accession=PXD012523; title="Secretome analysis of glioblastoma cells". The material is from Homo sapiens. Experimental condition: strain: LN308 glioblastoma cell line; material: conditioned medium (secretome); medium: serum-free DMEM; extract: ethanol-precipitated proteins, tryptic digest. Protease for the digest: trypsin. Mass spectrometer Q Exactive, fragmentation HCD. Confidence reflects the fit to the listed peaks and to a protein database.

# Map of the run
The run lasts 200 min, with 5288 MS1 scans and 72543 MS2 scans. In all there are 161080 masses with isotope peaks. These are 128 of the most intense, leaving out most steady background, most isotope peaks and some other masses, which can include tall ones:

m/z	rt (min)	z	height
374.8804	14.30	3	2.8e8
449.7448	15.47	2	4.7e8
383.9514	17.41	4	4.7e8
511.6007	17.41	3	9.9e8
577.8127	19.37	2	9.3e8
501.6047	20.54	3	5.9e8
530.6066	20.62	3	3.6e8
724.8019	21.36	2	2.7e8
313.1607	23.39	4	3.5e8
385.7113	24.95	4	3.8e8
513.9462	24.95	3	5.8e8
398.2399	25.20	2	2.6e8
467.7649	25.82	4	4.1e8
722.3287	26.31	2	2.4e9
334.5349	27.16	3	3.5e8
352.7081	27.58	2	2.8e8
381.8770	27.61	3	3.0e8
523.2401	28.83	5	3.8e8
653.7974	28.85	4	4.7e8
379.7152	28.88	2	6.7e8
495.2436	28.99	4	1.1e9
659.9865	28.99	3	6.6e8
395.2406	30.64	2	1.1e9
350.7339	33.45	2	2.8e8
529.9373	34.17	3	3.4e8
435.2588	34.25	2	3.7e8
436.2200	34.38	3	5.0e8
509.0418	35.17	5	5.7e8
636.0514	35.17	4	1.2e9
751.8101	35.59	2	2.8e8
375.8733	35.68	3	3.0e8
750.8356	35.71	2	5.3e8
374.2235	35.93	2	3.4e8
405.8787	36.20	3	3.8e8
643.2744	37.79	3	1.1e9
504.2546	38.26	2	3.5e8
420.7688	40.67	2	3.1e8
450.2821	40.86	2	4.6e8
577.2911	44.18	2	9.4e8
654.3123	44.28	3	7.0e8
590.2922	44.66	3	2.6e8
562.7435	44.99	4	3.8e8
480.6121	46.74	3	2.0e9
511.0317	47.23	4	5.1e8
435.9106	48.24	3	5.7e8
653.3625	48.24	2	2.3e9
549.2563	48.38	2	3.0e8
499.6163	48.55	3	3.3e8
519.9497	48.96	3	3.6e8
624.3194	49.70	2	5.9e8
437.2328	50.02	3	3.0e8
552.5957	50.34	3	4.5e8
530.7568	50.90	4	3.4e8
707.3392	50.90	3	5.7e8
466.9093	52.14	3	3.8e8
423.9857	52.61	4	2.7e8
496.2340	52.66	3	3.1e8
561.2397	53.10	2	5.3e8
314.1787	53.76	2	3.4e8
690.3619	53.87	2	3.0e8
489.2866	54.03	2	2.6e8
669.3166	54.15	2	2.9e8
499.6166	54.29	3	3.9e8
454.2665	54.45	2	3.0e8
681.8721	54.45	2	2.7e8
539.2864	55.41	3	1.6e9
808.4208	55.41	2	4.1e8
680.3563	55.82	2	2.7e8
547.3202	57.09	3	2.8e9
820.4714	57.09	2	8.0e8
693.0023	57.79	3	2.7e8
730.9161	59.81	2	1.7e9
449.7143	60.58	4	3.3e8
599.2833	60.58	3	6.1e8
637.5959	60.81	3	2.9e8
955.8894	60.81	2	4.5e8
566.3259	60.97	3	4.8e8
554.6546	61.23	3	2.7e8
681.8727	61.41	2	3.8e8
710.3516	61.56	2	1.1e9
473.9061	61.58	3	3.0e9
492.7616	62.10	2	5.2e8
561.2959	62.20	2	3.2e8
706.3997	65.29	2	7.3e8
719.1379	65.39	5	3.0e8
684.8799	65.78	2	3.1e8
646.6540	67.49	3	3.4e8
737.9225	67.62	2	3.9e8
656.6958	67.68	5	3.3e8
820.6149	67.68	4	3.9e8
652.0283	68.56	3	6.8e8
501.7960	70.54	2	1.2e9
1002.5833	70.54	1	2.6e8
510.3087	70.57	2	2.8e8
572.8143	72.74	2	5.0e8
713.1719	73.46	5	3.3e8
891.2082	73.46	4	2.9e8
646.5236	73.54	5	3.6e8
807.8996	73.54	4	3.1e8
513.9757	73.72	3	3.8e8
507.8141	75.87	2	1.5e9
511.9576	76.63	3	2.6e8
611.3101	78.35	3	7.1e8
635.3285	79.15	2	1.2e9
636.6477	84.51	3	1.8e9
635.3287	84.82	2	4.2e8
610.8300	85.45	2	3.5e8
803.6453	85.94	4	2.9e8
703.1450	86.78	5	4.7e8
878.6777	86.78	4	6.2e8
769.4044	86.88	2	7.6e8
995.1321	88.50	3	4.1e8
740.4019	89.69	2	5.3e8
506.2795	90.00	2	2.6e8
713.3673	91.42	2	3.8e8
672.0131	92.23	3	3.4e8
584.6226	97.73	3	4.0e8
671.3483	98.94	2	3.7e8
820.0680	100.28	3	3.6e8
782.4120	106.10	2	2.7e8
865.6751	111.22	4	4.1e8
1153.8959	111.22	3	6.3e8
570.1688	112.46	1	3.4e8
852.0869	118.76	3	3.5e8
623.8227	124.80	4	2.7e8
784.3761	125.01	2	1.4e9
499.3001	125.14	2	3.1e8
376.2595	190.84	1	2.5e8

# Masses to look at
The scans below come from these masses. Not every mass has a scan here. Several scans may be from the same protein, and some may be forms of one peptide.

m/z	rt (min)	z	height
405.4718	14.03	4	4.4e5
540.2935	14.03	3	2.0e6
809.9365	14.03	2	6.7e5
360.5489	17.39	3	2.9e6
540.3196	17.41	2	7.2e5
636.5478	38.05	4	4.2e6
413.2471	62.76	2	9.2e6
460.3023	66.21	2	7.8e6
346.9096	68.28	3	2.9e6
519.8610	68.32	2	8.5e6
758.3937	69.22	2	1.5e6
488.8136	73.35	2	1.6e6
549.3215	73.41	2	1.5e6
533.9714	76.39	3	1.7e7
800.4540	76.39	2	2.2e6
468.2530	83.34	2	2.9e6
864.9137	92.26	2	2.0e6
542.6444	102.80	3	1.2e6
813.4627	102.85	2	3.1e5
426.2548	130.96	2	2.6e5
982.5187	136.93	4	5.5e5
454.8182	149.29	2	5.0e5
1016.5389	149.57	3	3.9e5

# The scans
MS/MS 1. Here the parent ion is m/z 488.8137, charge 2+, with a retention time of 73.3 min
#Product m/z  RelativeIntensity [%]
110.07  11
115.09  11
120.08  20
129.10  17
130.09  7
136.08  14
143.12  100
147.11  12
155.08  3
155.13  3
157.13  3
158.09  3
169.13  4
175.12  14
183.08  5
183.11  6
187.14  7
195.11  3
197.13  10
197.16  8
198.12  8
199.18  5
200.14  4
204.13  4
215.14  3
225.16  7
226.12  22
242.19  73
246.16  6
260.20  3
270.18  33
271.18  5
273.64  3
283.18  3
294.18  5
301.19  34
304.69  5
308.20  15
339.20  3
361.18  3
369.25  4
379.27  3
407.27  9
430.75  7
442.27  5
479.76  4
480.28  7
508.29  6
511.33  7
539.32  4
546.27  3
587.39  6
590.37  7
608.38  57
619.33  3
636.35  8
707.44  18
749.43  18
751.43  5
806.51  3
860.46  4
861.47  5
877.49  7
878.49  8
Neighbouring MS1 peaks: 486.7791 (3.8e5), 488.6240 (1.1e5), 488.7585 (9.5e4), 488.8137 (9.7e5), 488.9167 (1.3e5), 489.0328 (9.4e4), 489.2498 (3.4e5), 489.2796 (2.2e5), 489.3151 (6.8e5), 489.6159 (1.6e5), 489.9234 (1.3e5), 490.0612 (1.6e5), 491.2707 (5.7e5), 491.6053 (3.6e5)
Peptide: (+57.02)-IVVPPLPGK
Confidence in the match: good
Competing matches: none
Source protein: Sorting nexin-12 (SNX12, Q9UMY4)
What each peak is: 147.11 [y1], 204.13 [y2], 301.19 [y3], 511.33 [y5], 608.38 [y6], 304.69 [y6++], 707.44 [y7], 806.51 [y8], 270.18 [b2], 369.25 [b3], 129.10 [y1-H2O], 130.09 [y1-NH3], 283.18 [y3-H2O], 143.12 [a1], 242.19 [a2], 155.08 [PG internal], 169.13 [VP-CO internal], 195.11 [PP internal], 197.13 [VP internal], 294.18 [VPP internal], 308.20 [PPL internal], 407.27 [VPPL internal]

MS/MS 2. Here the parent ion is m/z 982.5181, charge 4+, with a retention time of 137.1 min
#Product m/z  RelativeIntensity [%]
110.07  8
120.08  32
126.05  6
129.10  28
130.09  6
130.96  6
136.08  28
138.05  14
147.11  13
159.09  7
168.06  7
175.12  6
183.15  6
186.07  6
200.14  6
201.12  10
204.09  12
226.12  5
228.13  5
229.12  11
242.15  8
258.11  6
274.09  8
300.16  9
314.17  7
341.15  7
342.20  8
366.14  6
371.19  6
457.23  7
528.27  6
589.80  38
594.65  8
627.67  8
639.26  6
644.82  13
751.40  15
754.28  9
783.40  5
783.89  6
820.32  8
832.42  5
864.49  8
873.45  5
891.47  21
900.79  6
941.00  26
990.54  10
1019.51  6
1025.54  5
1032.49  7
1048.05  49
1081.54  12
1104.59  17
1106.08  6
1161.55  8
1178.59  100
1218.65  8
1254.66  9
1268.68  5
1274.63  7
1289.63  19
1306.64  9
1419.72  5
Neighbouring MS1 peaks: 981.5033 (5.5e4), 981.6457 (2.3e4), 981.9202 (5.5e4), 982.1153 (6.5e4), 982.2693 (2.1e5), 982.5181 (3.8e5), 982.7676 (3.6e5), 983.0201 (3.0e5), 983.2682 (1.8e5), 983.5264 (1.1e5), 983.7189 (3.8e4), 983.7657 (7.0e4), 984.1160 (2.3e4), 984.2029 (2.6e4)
Peptide: STSIQSFKDKTISSSLAVVDLIDAIQPGC(+57.02)INYDLVK picked at isotope +1
Confidence in the match: good
Competing matches: none
Source protein: Plastin-3 (PLS3, P13797)
What each peak is: 147.11 [y1], 751.40 [y6], 864.49 [y7], 1081.54 [y9], 1178.59 [y10], 589.80 [y10++], 1306.64 [y11], 1419.72 [y12], 891.47 [b17++], 594.65 [b17+++], 941.00 [b18++], 627.67 [b18+++], 990.54 [b19++], 1048.05 [b20++], 1104.59 [b21++], 1218.65 [b23++], 129.10 [y1-H2O], 130.09 [y1-NH3], 1161.55 [y10-NH3], 1289.63 [y11-NH3], 644.82 [y11-H2O++], 258.11 [b3-H2O], 371.19 [b4-H2O], 200.14 [IN-CO internal], 201.12 [SI internal], 226.12 [QP internal], 228.13 [IN internal], 229.12 [DL internal], 242.15 [IQ internal], 300.16 [IDA internal], 314.17 [VVD internal], 342.20 [DLI internal], 457.23 [DLID internal], 120.08 [Imm-F], 136.08 [Imm-Y]

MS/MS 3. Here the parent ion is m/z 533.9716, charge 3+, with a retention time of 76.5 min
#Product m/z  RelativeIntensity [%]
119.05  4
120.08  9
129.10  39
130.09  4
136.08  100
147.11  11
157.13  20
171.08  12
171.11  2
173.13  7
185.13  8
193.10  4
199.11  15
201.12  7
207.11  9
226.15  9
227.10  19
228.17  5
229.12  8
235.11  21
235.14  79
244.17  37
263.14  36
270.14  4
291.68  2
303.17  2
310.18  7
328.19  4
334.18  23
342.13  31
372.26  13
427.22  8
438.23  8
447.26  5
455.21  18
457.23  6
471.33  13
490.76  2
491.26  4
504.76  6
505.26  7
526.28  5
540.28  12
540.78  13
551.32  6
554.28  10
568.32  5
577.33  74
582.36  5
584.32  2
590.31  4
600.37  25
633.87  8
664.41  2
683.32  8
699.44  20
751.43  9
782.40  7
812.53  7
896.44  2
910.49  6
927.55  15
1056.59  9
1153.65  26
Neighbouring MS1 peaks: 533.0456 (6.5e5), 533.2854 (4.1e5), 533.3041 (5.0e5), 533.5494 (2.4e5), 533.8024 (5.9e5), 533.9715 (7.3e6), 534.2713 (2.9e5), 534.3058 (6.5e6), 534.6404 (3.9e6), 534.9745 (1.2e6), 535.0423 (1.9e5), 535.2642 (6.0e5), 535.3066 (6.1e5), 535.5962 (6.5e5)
Peptide: VYALPEDLVEVKPK
Confidence in the match: firm
Competing matches: none
Source protein: Plastin-3 (PLS3, P13797)
What each peak is: 147.11 [y1], 244.17 [y2], 372.26 [y3], 471.33 [y4], 600.37 [y5], 699.44 [y6], 812.53 [y7], 927.55 [y8], 1056.59 [y9], 1153.65 [y10], 577.33 [y10++], 633.87 [y11++], 263.14 [b2], 334.18 [b3], 447.26 [b4], 129.10 [y1-H2O], 130.09 [y1-NH3], 226.15 [y2-H2O], 582.36 [y5-H2O], 291.68 [y5-H2O++], 568.32 [y10-H2O++], 235.14 [a2], 157.13 [AL-CO internal], 185.13 [AL internal], 199.11 [PE-CO internal], 201.12 [DL-CO internal], 207.11 [YA-CO internal], 227.10 [PE internal], 228.17 [VK internal], 229.12 [DL internal], 235.11 [YA internal], 328.19 [DLV internal], 342.13 [PED internal], 455.21 [LPED internal], 457.23 [EDLV internal], 554.28 [PEDLV internal], 136.08 [Imm-Y]

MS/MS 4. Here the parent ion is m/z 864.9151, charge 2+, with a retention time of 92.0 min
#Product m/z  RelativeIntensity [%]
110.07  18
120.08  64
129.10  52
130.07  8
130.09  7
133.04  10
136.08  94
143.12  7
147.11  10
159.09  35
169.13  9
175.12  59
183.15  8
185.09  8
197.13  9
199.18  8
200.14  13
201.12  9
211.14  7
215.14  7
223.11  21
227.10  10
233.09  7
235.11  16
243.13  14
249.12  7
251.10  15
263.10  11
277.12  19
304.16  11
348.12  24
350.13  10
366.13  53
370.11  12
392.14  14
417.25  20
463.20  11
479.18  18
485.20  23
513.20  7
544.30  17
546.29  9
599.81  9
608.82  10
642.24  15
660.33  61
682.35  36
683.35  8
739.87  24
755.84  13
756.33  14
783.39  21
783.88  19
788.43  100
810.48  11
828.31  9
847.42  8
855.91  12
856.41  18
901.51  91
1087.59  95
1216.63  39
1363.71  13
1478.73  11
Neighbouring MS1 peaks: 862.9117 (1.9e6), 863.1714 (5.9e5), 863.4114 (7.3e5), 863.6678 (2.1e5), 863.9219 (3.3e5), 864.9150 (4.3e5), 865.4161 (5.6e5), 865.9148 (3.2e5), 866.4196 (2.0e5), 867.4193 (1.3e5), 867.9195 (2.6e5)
Peptide: YSDFEWLKNELER
Confidence in the match: firm
Competing matches: none
Source protein: Sorting nexin-12 (SNX12, Q9UMY4)
What each peak is: 175.12 [y1], 304.16 [y2], 417.25 [y3], 546.29 [y4], 660.33 [y5], 788.43 [y6], 901.51 [y7], 1087.59 [y8], 544.30 [y8++], 1216.63 [y9], 608.82 [y9++], 1363.71 [y10], 682.35 [y10++], 1478.73 [y11], 739.87 [y11++], 251.10 [b2], 366.13 [b3], 513.20 [b4], 642.24 [b5], 599.81 [y9-H2O++], 233.09 [b2-H2O], 348.12 [b3-H2O], 223.11 [a2], 485.20 [a4], 855.91 [precursor-H2O++], 856.41 [precursor-NH3++], 215.14 [EL-CO internal], 235.11 [DF-CO internal], 243.13 [EL internal], 249.12 [FE-CO internal], 263.10 [DF internal], 277.12 [FE internal], 350.13 [SDF internal], 392.14 [DFE internal], 463.20 [FEW internal], 479.18 [SDFE internal], 120.08 [Imm-F], 136.08 [Imm-Y], 159.09 [Imm-W]

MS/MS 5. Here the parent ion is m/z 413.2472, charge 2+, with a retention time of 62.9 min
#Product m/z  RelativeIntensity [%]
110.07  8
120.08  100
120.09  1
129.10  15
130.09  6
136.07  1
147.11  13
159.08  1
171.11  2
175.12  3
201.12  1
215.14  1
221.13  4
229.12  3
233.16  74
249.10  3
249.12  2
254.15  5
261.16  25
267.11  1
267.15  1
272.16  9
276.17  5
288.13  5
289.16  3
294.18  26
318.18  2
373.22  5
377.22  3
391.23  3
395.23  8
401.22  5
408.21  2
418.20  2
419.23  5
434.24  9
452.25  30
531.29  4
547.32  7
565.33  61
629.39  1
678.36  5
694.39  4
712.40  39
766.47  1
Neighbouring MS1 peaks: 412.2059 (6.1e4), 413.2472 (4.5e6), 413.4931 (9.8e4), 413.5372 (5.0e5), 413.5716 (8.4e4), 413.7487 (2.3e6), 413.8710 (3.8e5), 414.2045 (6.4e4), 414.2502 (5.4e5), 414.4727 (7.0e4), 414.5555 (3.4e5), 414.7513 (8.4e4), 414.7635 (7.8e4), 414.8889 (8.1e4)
Peptide: IFIGTFK
Confidence in the match: firm
Competing matches: none
Source protein: Small nuclear ribonucleoprotein-associated proteins B and B' (SNRPB, P14678) (or a close relative)
What each peak is: 147.11 [y1], 294.18 [y2], 395.23 [y3], 452.25 [y4], 565.33 [y5], 712.40 [y6], 261.16 [b2], 129.10 [y1-H2O], 130.09 [y1-NH3], 276.17 [y2-H2O], 377.22 [y3-H2O], 434.24 [y4-H2O], 547.32 [y5-H2O], 694.39 [y6-H2O], 233.16 [a2], 159.08 [GT internal], 171.11 [IG internal], 221.13 [TF-CO internal], 249.12 [TF internal], 254.15 [IGT-H2O internal], 272.16 [IGT internal], 318.18 [FIG internal], 419.23 [FIGT internal], 120.08 [Imm-F]

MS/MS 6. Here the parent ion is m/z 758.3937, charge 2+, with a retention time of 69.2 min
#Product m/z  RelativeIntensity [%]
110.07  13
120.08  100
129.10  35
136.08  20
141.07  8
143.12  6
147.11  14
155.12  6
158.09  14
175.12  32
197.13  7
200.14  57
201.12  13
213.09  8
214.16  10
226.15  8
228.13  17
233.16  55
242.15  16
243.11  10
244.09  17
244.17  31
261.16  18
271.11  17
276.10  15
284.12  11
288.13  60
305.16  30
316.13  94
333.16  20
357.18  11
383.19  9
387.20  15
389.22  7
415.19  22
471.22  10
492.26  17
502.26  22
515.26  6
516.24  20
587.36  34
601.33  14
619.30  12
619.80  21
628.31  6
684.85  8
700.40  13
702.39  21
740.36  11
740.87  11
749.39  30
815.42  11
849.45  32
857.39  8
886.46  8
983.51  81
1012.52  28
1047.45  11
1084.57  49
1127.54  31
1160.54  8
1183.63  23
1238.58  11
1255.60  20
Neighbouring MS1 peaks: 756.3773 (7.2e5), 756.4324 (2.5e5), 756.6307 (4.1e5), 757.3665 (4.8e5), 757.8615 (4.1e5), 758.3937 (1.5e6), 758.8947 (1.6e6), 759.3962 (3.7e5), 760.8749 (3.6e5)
Peptide: (+57.02)-QFVTPADVVSGNPK
Confidence in the match: speculative
Competing matches: none
Source protein: Plastin-3 (PLS3, P13797) (or a close relative), if the peptide is right
What each peak is: 147.11 [y1], 244.17 [y2], 502.26 [y5], 601.33 [y6], 700.40 [y7], 815.42 [y8], 886.46 [y9], 983.51 [y10], 492.26 [y10++], 1084.57 [y11], 1183.63 [y12], 333.16 [b2], 129.10 [y1-H2O], 226.15 [y2-H2O], 316.13 [b2-NH3], 515.26 [b4-H2O], 516.24 [b4-NH3], 1255.60 [b12-NH3], 158.09 [a1], 305.16 [a2], 749.39 [precursor-H2O++], 201.12 [VT internal], 284.12 [PAD internal], 383.19 [PADV internal], 120.08 [Imm-F]

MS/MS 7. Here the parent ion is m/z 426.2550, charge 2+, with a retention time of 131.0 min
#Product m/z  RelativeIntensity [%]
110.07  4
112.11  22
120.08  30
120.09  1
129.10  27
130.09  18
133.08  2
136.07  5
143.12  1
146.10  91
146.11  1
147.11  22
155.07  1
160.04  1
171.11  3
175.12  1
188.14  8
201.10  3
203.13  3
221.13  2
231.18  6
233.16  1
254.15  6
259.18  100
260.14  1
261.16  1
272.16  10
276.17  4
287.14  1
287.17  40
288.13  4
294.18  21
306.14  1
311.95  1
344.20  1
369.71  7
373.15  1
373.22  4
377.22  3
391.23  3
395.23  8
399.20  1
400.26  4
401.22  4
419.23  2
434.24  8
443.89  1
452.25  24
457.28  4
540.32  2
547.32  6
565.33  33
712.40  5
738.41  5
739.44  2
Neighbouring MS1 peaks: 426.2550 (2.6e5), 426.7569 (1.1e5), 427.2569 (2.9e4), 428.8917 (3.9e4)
Relative to scan 5, the neutral mass is about 26.02 Da heavier. The peaks in common include scan 5's y1, y2, y3, y4, y5 and y6. Moved by the same mass: scan 5's b2 to 287.17.
Peptide: (+26.02)-IFIGTFK
Confidence in the match: fair
Competing matches: none
Source protein: Small nuclear ribonucleoprotein-associated proteins B and B' (SNRPB, P14678) (or a close relative), if the peptide is right
What each peak is: 147.11 [y1], 294.18 [y2], 395.23 [y3], 452.25 [y4], 565.33 [y5], 712.40 [y6], 287.17 [b2], 400.26 [b3], 457.28 [b4], 129.10 [y1-H2O], 130.09 [y1-NH3], 276.17 [y2-H2O], 377.22 [y3-H2O], 434.24 [y4-H2O], 547.32 [y5-H2O], 540.32 [b5-H2O], 112.11 [a1], 259.18 [a2], 143.12 [IG-CO internal], 171.11 [IG internal], 233.16 [FI-CO internal], 254.15 [IGT-H2O internal], 261.16 [FI internal], 272.16 [IGT internal], 288.13 [GTF-H2O internal], 306.14 [GTF internal], 419.23 [FIGT internal], 120.08 [Imm-F]

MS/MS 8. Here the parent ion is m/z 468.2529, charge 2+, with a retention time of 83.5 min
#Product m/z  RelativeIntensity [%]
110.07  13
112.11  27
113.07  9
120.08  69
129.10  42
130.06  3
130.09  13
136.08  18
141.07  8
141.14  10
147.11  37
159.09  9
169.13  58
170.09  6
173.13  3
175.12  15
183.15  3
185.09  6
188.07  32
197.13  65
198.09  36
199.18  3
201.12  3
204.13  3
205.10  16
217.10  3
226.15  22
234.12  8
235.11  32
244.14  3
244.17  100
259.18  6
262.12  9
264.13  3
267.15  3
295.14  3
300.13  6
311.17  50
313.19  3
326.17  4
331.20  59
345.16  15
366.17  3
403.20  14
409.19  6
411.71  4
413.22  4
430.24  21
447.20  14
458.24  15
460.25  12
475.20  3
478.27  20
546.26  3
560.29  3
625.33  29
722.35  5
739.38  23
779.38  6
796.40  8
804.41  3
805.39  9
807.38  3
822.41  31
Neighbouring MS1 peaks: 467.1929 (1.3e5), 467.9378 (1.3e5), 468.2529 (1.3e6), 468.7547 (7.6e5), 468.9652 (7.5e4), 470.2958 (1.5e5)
Peptide: (+26.02)-LGNFFSPK
Confidence in the match: fair
Competing matches: none
Source protein: Ras GTPase-activating-like protein IQGAP1 (IQGAP1, P46940), if the peptide is right
What each peak is: 147.11 [y1], 244.17 [y2], 331.20 [y3], 478.27 [y4], 625.33 [y5], 739.38 [y6], 796.40 [y7], 197.13 [b2], 311.17 [b3], 458.24 [b4], 129.10 [y1-H2O], 130.09 [y1-NH3], 226.15 [y2-H2O], 313.19 [y3-H2O], 460.25 [y4-H2O], 722.35 [y6-NH3], 779.38 [y7-NH3], 112.11 [a1], 169.13 [a2], 430.24 [a4], 185.09 [SP internal], 217.10 [FS-H2O internal], 234.12 [NF-CO internal], 235.11 [FS internal], 262.12 [NF internal], 267.15 [FF-CO internal], 295.14 [FF internal], 409.19 [NFF internal], 120.08 [Imm-F]

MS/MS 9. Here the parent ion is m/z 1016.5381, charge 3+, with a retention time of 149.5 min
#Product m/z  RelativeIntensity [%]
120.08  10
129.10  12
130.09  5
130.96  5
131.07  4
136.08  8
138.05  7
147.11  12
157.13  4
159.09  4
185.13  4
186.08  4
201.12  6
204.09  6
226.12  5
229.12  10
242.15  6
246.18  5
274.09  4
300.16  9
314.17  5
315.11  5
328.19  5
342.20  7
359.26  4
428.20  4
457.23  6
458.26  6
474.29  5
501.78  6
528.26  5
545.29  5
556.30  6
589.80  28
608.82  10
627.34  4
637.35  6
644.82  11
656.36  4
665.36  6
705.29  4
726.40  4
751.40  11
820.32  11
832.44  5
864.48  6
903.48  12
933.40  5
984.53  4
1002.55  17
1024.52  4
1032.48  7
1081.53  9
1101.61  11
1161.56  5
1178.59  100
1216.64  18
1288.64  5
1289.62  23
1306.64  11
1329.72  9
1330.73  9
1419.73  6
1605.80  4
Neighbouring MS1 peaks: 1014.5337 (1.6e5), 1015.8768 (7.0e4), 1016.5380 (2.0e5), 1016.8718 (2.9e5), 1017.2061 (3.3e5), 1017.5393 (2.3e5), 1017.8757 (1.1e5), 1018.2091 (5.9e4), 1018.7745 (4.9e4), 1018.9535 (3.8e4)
Peptide: DKTISSSLAVVDLIDAIQPGC(+57.02)INYDLVK
Confidence in the match: firm
Competing matches: none
Source protein: Plastin-3 (PLS3, P13797)
What each peak is: 147.11 [y1], 246.18 [y2], 359.26 [y3], 474.29 [y4], 637.35 [y5], 751.40 [y6], 864.48 [y7], 1024.52 [y8], 1081.53 [y9], 1178.59 [y10], 589.80 [y10++], 1306.64 [y11], 1419.73 [y12], 1605.80 [y14], 458.26 [b4], 545.29 [b5], 832.44 [b8], 903.48 [b9], 1002.55 [b10], 501.78 [b10++], 1101.61 [b11], 1216.64 [b12], 608.82 [b12++], 1329.72 [b13], 665.36 [b13++], 129.10 [y1-H2O], 130.09 [y1-NH3], 1161.56 [y10-NH3], 1288.64 [y11-H2O], 1289.62 [y11-NH3], 644.82 [y11-H2O++], 226.12 [b2-H2O], 528.26 [b5-NH3], 984.53 [b10-H2O], 656.36 [b13-H2O++], 157.13 [LA-CO internal], 185.13 [LA internal], 201.12 [IS internal], 229.12 [DL internal], 242.15 [IQ internal], 300.16 [IDA internal], 314.17 [VVD internal], 315.11 [PGC(+57.02) internal], 328.19 [VDL internal], 342.20 [DLI internal], 457.23 [DLID internal], 136.08 [Imm-Y], 1330.73 [b13 M+1]

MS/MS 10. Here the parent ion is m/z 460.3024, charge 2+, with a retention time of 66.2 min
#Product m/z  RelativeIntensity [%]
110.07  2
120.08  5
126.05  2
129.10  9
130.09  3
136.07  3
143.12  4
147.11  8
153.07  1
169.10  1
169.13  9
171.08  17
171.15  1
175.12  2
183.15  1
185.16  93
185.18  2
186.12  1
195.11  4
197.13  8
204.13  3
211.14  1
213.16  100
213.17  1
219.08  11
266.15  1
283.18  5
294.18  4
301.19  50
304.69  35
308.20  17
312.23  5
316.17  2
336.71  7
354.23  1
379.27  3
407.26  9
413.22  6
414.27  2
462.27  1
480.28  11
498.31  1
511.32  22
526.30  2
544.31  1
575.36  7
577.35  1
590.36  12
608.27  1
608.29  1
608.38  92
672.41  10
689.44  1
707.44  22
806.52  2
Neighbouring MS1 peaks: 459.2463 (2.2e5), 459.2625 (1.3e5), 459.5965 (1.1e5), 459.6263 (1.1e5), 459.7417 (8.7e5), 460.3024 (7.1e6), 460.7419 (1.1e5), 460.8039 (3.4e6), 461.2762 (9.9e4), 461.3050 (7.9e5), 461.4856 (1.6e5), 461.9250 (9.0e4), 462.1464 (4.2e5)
Against scan 1, this peptide measures about 57.02 Da lighter. The peaks in common include scan 1's y1, y2, y3, y5, y6, y6++, y7 and y8. Shifted by that mass: that scan's b2 to 213.16, b3 to 312.23.
Peptide: IVVPPLPGK
Confidence in the match: firm
Competing matches: none
Source protein: Sorting nexin-12 (SNX12, Q9UMY4)
What each peak is: 147.11 [y1], 204.13 [y2], 301.19 [y3], 414.27 [y4], 511.32 [y5], 608.38 [y6], 304.69 [y6++], 707.44 [y7], 354.23 [y7++], 806.52 [y8], 213.16 [b2], 312.23 [b3], 129.10 [y1-H2O], 130.09 [y1-NH3], 186.12 [y2-H2O], 283.18 [y3-H2O], 185.16 [a2], 169.13 [VP-CO internal], 183.15 [PL-CO internal], 195.11 [PP internal], 197.13 [VP internal], 211.14 [PL internal], 294.18 [VPP internal], 308.20 [PPL internal], 407.26 [VPPL internal], 462.27 [PPLPG internal]

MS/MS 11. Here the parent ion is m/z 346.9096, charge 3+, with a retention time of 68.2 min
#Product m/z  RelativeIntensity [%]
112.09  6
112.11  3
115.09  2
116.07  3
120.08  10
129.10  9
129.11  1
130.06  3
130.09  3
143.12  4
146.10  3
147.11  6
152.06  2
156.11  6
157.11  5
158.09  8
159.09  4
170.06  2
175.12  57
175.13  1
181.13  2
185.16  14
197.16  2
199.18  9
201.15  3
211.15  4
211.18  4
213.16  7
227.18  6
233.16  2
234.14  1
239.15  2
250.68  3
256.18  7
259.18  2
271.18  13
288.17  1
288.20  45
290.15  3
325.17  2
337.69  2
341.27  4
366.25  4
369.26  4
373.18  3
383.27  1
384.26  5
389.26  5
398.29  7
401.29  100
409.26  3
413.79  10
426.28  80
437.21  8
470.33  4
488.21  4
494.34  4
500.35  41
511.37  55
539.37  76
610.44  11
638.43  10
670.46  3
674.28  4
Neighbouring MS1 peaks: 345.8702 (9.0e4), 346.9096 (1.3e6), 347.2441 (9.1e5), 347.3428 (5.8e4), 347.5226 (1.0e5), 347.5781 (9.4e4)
Peptide: RVLGLVLLR
Confidence in the match: firm
Competing matches: none
Source protein: Small nuclear ribonucleoprotein-associated proteins B and B' (SNRPB, P14678) (or a close relative)
What each peak is: 175.12 [y1], 288.20 [y2], 401.29 [y3], 201.15 [y3++], 500.35 [y4], 250.68 [y4++], 670.46 [y6], 256.18 [b2], 369.26 [b3], 426.28 [b4], 539.37 [b5], 638.43 [b6], 157.11 [y1-H2O], 158.09 [y1-NH3], 271.18 [y2-NH3], 384.26 [y3-NH3], 239.15 [b2-NH3], 120.08 [b2-NH3++], 409.26 [b4-NH3], 129.11 [a1], 341.27 [a3], 398.29 [a4], 511.37 [a5], 610.44 [a6], 185.16 [VL-CO internal], 199.18 [LL-CO internal], 213.16 [VL internal], 227.18 [LL internal], 112.09 [Imm-R-NH3]

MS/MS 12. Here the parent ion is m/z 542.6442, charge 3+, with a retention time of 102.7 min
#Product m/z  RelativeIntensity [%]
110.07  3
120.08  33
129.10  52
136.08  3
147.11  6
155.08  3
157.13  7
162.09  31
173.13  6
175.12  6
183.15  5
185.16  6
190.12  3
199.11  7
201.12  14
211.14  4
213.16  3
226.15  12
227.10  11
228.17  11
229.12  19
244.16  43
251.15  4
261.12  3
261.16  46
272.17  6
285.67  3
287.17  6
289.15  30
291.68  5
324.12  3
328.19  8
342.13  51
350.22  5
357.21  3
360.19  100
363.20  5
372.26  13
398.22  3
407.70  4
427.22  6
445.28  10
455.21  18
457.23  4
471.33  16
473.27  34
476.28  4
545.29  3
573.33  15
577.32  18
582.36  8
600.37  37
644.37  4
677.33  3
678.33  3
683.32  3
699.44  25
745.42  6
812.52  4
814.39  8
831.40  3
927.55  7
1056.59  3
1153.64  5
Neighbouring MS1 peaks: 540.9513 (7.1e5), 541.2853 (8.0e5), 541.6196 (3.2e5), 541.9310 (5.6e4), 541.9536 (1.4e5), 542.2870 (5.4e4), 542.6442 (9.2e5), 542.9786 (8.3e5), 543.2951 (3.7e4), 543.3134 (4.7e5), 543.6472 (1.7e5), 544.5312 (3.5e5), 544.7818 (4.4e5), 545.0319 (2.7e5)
Compared with scan 3, this peptide measures about 26.02 Da heavier. Recurring here: that scan's y4, y5, y6, y7, y8, y9, y10 and y10++. Moved by the same mass: that scan's b2 to 289.15, b3 to 360.19, b4 to 473.27.
Peptide: (+26.02)-VYALPEDLVEVKPK
Confidence in the match: good
Competing matches: none
Source protein: Plastin-3 (PLS3, P13797)
What each peak is: 147.11 [y1], 244.16 [y2], 372.26 [y3], 471.33 [y4], 600.37 [y5], 699.44 [y6], 350.22 [y6++], 812.52 [y7], 927.55 [y8], 1056.59 [y9], 1153.64 [y10], 577.32 [y10++], 289.15 [b2], 360.19 [b3], 473.27 [b4], 814.39 [b7], 129.10 [y1-H2O], 226.15 [y2-H2O], 582.36 [y5-H2O], 291.68 [y5-H2O++], 261.16 [a2], 445.28 [a4], 183.15 [LP-CO internal], 185.16 [LV-CO internal], 199.11 [PE-CO internal], 201.12 [DL-CO internal], 211.14 [LP internal], 213.16 [LV internal], 227.10 [PE internal], 228.17 [VK internal], 229.12 [DL internal], 324.12 [PED-H2O internal], 328.19 [DLV internal], 342.13 [PED internal], 357.21 [EVK internal], 455.21 [LPED internal], 457.23 [EDLV internal], 683.32 [PEDLVE internal], 136.08 [Imm-Y]

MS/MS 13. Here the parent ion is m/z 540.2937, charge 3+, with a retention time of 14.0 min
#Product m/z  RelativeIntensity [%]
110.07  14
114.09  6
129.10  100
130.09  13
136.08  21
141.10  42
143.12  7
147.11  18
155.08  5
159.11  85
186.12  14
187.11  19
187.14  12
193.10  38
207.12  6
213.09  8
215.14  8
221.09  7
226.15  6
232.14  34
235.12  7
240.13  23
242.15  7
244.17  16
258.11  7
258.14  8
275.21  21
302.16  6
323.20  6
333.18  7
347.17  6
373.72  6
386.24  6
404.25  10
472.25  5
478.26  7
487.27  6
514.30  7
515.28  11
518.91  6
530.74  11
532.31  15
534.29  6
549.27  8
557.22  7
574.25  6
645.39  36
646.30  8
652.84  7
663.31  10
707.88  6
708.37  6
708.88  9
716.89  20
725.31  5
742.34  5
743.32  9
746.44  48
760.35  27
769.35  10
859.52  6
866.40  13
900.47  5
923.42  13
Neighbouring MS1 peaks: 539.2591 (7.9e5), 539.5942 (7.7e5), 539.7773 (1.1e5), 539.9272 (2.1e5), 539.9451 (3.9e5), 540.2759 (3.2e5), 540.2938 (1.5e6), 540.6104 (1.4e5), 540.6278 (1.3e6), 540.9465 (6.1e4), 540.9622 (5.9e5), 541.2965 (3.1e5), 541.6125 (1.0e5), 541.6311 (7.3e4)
Peptide: SVKEDSNLTLQEKK
Confidence in the match: firm
Competing matches: none
Source protein: Ras GTPase-activating-like protein IQGAP1 (IQGAP1, P46940)
What each peak is: 147.11 [y1], 275.21 [y2], 404.25 [y3], 532.31 [y4], 645.39 [y5], 323.20 [y5++], 746.44 [y6], 373.72 [y6++], 859.52 [y7], 652.84 [y11++], 716.89 [y12++], 478.26 [y12+++], 187.11 [b2], 646.30 [b6], 760.35 [b7], 129.10 [y1-H2O], 130.09 [y1-NH3], 386.24 [y3-H2O], 514.30 [y4-H2O], 515.28 [y4-NH3], 258.14 [y4-NH3++], 707.88 [y12-H2O++], 708.37 [y12-NH3++], 742.34 [b7-H2O], 743.32 [b7-NH3], 159.11 [a2], 534.29 [precursor-H2O+++], 187.14 [LT-CO internal], 215.14 [LT internal], 242.15 [LQ internal], 258.11 [QE internal], 708.88 [y12-NH3++ M+1]

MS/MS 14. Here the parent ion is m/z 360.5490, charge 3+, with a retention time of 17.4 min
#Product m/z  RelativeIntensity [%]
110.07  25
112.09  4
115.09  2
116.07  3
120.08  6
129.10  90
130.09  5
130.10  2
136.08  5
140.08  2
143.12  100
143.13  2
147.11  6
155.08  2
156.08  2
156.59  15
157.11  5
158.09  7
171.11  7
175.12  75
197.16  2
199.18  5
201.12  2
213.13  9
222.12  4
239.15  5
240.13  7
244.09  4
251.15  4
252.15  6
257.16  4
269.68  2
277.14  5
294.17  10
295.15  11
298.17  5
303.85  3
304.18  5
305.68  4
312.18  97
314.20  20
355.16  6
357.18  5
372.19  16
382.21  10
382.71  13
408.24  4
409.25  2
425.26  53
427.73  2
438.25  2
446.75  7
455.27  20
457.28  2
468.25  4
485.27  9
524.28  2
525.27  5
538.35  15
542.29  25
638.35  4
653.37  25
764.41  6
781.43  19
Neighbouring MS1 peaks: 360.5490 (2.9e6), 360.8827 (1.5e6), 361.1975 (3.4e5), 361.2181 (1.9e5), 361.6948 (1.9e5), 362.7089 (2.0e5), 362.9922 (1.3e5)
Peptide: GIKQDLIHR
Confidence in the match: firm
Competing matches: none
Source protein: SAP domain-containing ribonucleoprotein (SARNP, P82979)
What each peak is: 175.12 [y1], 312.18 [y2], 156.59 [y2++], 425.26 [y3], 213.13 [y3++], 538.35 [y4], 269.68 [y4++], 653.37 [y5], 781.43 [y6], 455.27 [y7++], 303.85 [y7+++], 171.11 [b2], 542.29 [b5], 157.11 [y1-H2O], 158.09 [y1-NH3], 294.17 [y2-H2O], 295.15 [y2-NH3], 408.24 [y3-NH3], 764.41 [y6-NH3], 382.21 [y6-H2O++], 382.71 [y6-NH3++], 446.75 [y7-NH3++], 409.25 [b4-H2O], 524.28 [b5-H2O], 525.27 [b5-NH3], 638.35 [b6-NH3], 143.12 [a2], 244.09 [QD internal], 251.15 [IH internal], 257.16 [KQ internal], 357.18 [QDL internal], 372.19 [KQD internal], 485.27 [IKQD internal], 110.07 [Imm-H], 112.09 [Imm-R-NH3]

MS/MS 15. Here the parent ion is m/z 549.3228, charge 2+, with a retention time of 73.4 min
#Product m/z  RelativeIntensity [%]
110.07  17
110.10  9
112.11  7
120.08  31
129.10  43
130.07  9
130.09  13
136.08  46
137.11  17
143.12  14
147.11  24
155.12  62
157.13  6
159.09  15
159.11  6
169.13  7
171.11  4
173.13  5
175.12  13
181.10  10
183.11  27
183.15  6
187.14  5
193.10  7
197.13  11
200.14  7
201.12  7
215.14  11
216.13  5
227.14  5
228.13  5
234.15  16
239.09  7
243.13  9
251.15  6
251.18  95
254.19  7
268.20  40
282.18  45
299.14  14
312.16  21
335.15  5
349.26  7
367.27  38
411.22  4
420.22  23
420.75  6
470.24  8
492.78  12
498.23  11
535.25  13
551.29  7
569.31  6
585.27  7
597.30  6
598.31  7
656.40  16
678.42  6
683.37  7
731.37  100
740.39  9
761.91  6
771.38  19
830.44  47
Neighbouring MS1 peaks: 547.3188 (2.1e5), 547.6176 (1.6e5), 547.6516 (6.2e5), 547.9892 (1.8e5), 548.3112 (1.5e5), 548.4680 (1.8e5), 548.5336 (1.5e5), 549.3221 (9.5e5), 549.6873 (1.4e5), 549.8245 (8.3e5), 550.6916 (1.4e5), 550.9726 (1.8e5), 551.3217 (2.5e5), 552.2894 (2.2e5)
Peptide: (+26.02)-IKVPVDWSK
Confidence in the match: fair
Competing matches: none
Source protein: Plastin-3 (PLS3, P13797), if the peptide is right
What each peak is: 147.11 [y1], 234.15 [y2], 420.22 [y3], 535.25 [y4], 731.37 [y6], 830.44 [y7], 268.20 [b2], 367.27 [b3], 678.42 [b6], 129.10 [y1-H2O], 130.09 [y1-NH3], 216.13 [y2-H2O], 251.18 [b2-NH3], 349.26 [b3-H2O], 112.11 [a1], 169.13 [VP-CO internal], 197.13 [VP internal], 312.16 [PVD internal], 411.22 [VPVD internal], 498.23 [PVDW internal], 585.27 [PVDWS internal], 159.09 [Imm-W]

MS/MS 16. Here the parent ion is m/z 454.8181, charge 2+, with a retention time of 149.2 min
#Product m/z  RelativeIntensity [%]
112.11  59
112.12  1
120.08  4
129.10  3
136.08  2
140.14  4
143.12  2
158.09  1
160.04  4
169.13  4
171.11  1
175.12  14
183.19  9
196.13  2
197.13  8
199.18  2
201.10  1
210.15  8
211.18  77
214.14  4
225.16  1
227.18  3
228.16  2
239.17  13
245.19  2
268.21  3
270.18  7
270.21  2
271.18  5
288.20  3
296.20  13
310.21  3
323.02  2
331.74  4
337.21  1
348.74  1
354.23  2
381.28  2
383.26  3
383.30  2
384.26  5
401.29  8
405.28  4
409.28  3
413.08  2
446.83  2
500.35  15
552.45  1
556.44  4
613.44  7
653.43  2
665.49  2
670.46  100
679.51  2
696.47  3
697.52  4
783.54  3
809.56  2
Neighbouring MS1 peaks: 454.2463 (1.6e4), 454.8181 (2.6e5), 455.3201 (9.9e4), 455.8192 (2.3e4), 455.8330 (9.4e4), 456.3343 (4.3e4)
Compared with scan 11, this peptide measures about 130.09 Da lighter. Recurring here: scan 11's y1, y2, y3, y4 and y6. Shifted by that mass: scan 11's b3 to 239.17 (b2 here), b4 to 296.20 (b3 here), b5 to 409.28 (b4 here).
Peptide: (+26.02)-VLGLVLLR
Confidence in the match: fair
Competing matches: none
Source protein: Small nuclear ribonucleoprotein-associated proteins B and B' (SNRPB, P14678) (or a close relative), if the peptide is right
What each peak is: 175.12 [y1], 288.20 [y2], 401.29 [y3], 500.35 [y4], 613.44 [y5], 670.46 [y6], 783.54 [y7], 239.17 [b2], 296.20 [b3], 409.28 [b4], 158.09 [y1-NH3], 271.18 [y2-NH3], 384.26 [y3-NH3], 653.43 [y6-NH3], 211.18 [a2], 381.28 [a4], 143.12 [LG-CO internal], 171.11 [LG internal], 199.18 [LL-CO internal], 227.18 [LL internal], 270.18 [GLV internal], 383.26 [LGLV internal]

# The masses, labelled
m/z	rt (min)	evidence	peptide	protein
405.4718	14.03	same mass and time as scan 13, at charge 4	SVKEDSNLTLQEKK	IQGAP1
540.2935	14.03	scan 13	SVKEDSNLTLQEKK	IQGAP1
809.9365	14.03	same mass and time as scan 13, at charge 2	SVKEDSNLTLQEKK	IQGAP1
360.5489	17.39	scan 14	GIKQDLIHR	SARNP
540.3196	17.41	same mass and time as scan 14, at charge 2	GIKQDLIHR	SARNP
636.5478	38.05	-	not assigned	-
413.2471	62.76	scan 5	IFIGTFK	SNRPB (or a close relative)
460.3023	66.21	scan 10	IVVPPLPGK	SNX12
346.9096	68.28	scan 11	RVLGLVLLR	SNRPB (or a close relative)
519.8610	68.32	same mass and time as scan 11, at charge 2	RVLGLVLLR	SNRPB (or a close relative)
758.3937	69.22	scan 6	(+57.02)-QFVTPADVVSGNPK (only a guess)	PLS3 (or a close relative), if the peptide is right
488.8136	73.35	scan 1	(+57.02)-IVVPPLPGK	SNX12
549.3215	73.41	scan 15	(+26.02)-IKVPVDWSK (uncertain)	PLS3, if the peptide is right
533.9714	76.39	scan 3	VYALPEDLVEVKPK	PLS3
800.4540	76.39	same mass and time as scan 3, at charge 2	VYALPEDLVEVKPK	PLS3
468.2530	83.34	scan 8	(+26.02)-LGNFFSPK (uncertain)	IQGAP1, if the peptide is right
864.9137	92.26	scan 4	YSDFEWLKNELER	SNX12
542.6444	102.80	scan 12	(+26.02)-VYALPEDLVEVKPK	PLS3
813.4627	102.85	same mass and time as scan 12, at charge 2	(+26.02)-VYALPEDLVEVKPK	PLS3
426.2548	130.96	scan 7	(+26.02)-IFIGTFK (uncertain)	SNRPB (or a close relative), if the peptide is right
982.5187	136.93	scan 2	STSIQSFKDKTISSSLAVVDLIDAIQPGC(+57.02)INYDLVK picked at isotope +1	PLS3
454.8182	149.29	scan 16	(+26.02)-VLGLVLLR (uncertain)	SNRPB (or a close relative), if the peptide is right
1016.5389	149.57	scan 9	DKTISSSLAVVDLIDAIQPGC(+57.02)INYDLVK	PLS3

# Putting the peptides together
- Scans 1, 4 and 10: 2 peptides of Sorting nexin-12 (SNX12, Q9UMY4). These scans cover residues 72-84 and 88-96 of its 162 residues.
- Scans 2, 3, 9 and 12: 3 peptides of Plastin-3 (PLS3, P13797). These scans cover residues 538-573 and 600-613 of its 630 residues. Scans 6 and 15 may belong here too.
- Scans 5 and 11: 2 peptides of Small nuclear ribonucleoprotein-associated proteins B and B' (SNRPB, P14678). These scans cover residues 26-32 and 65-73 of its 240 residues. Each could also come from a close relative. Scans 7 and 16 may belong here too.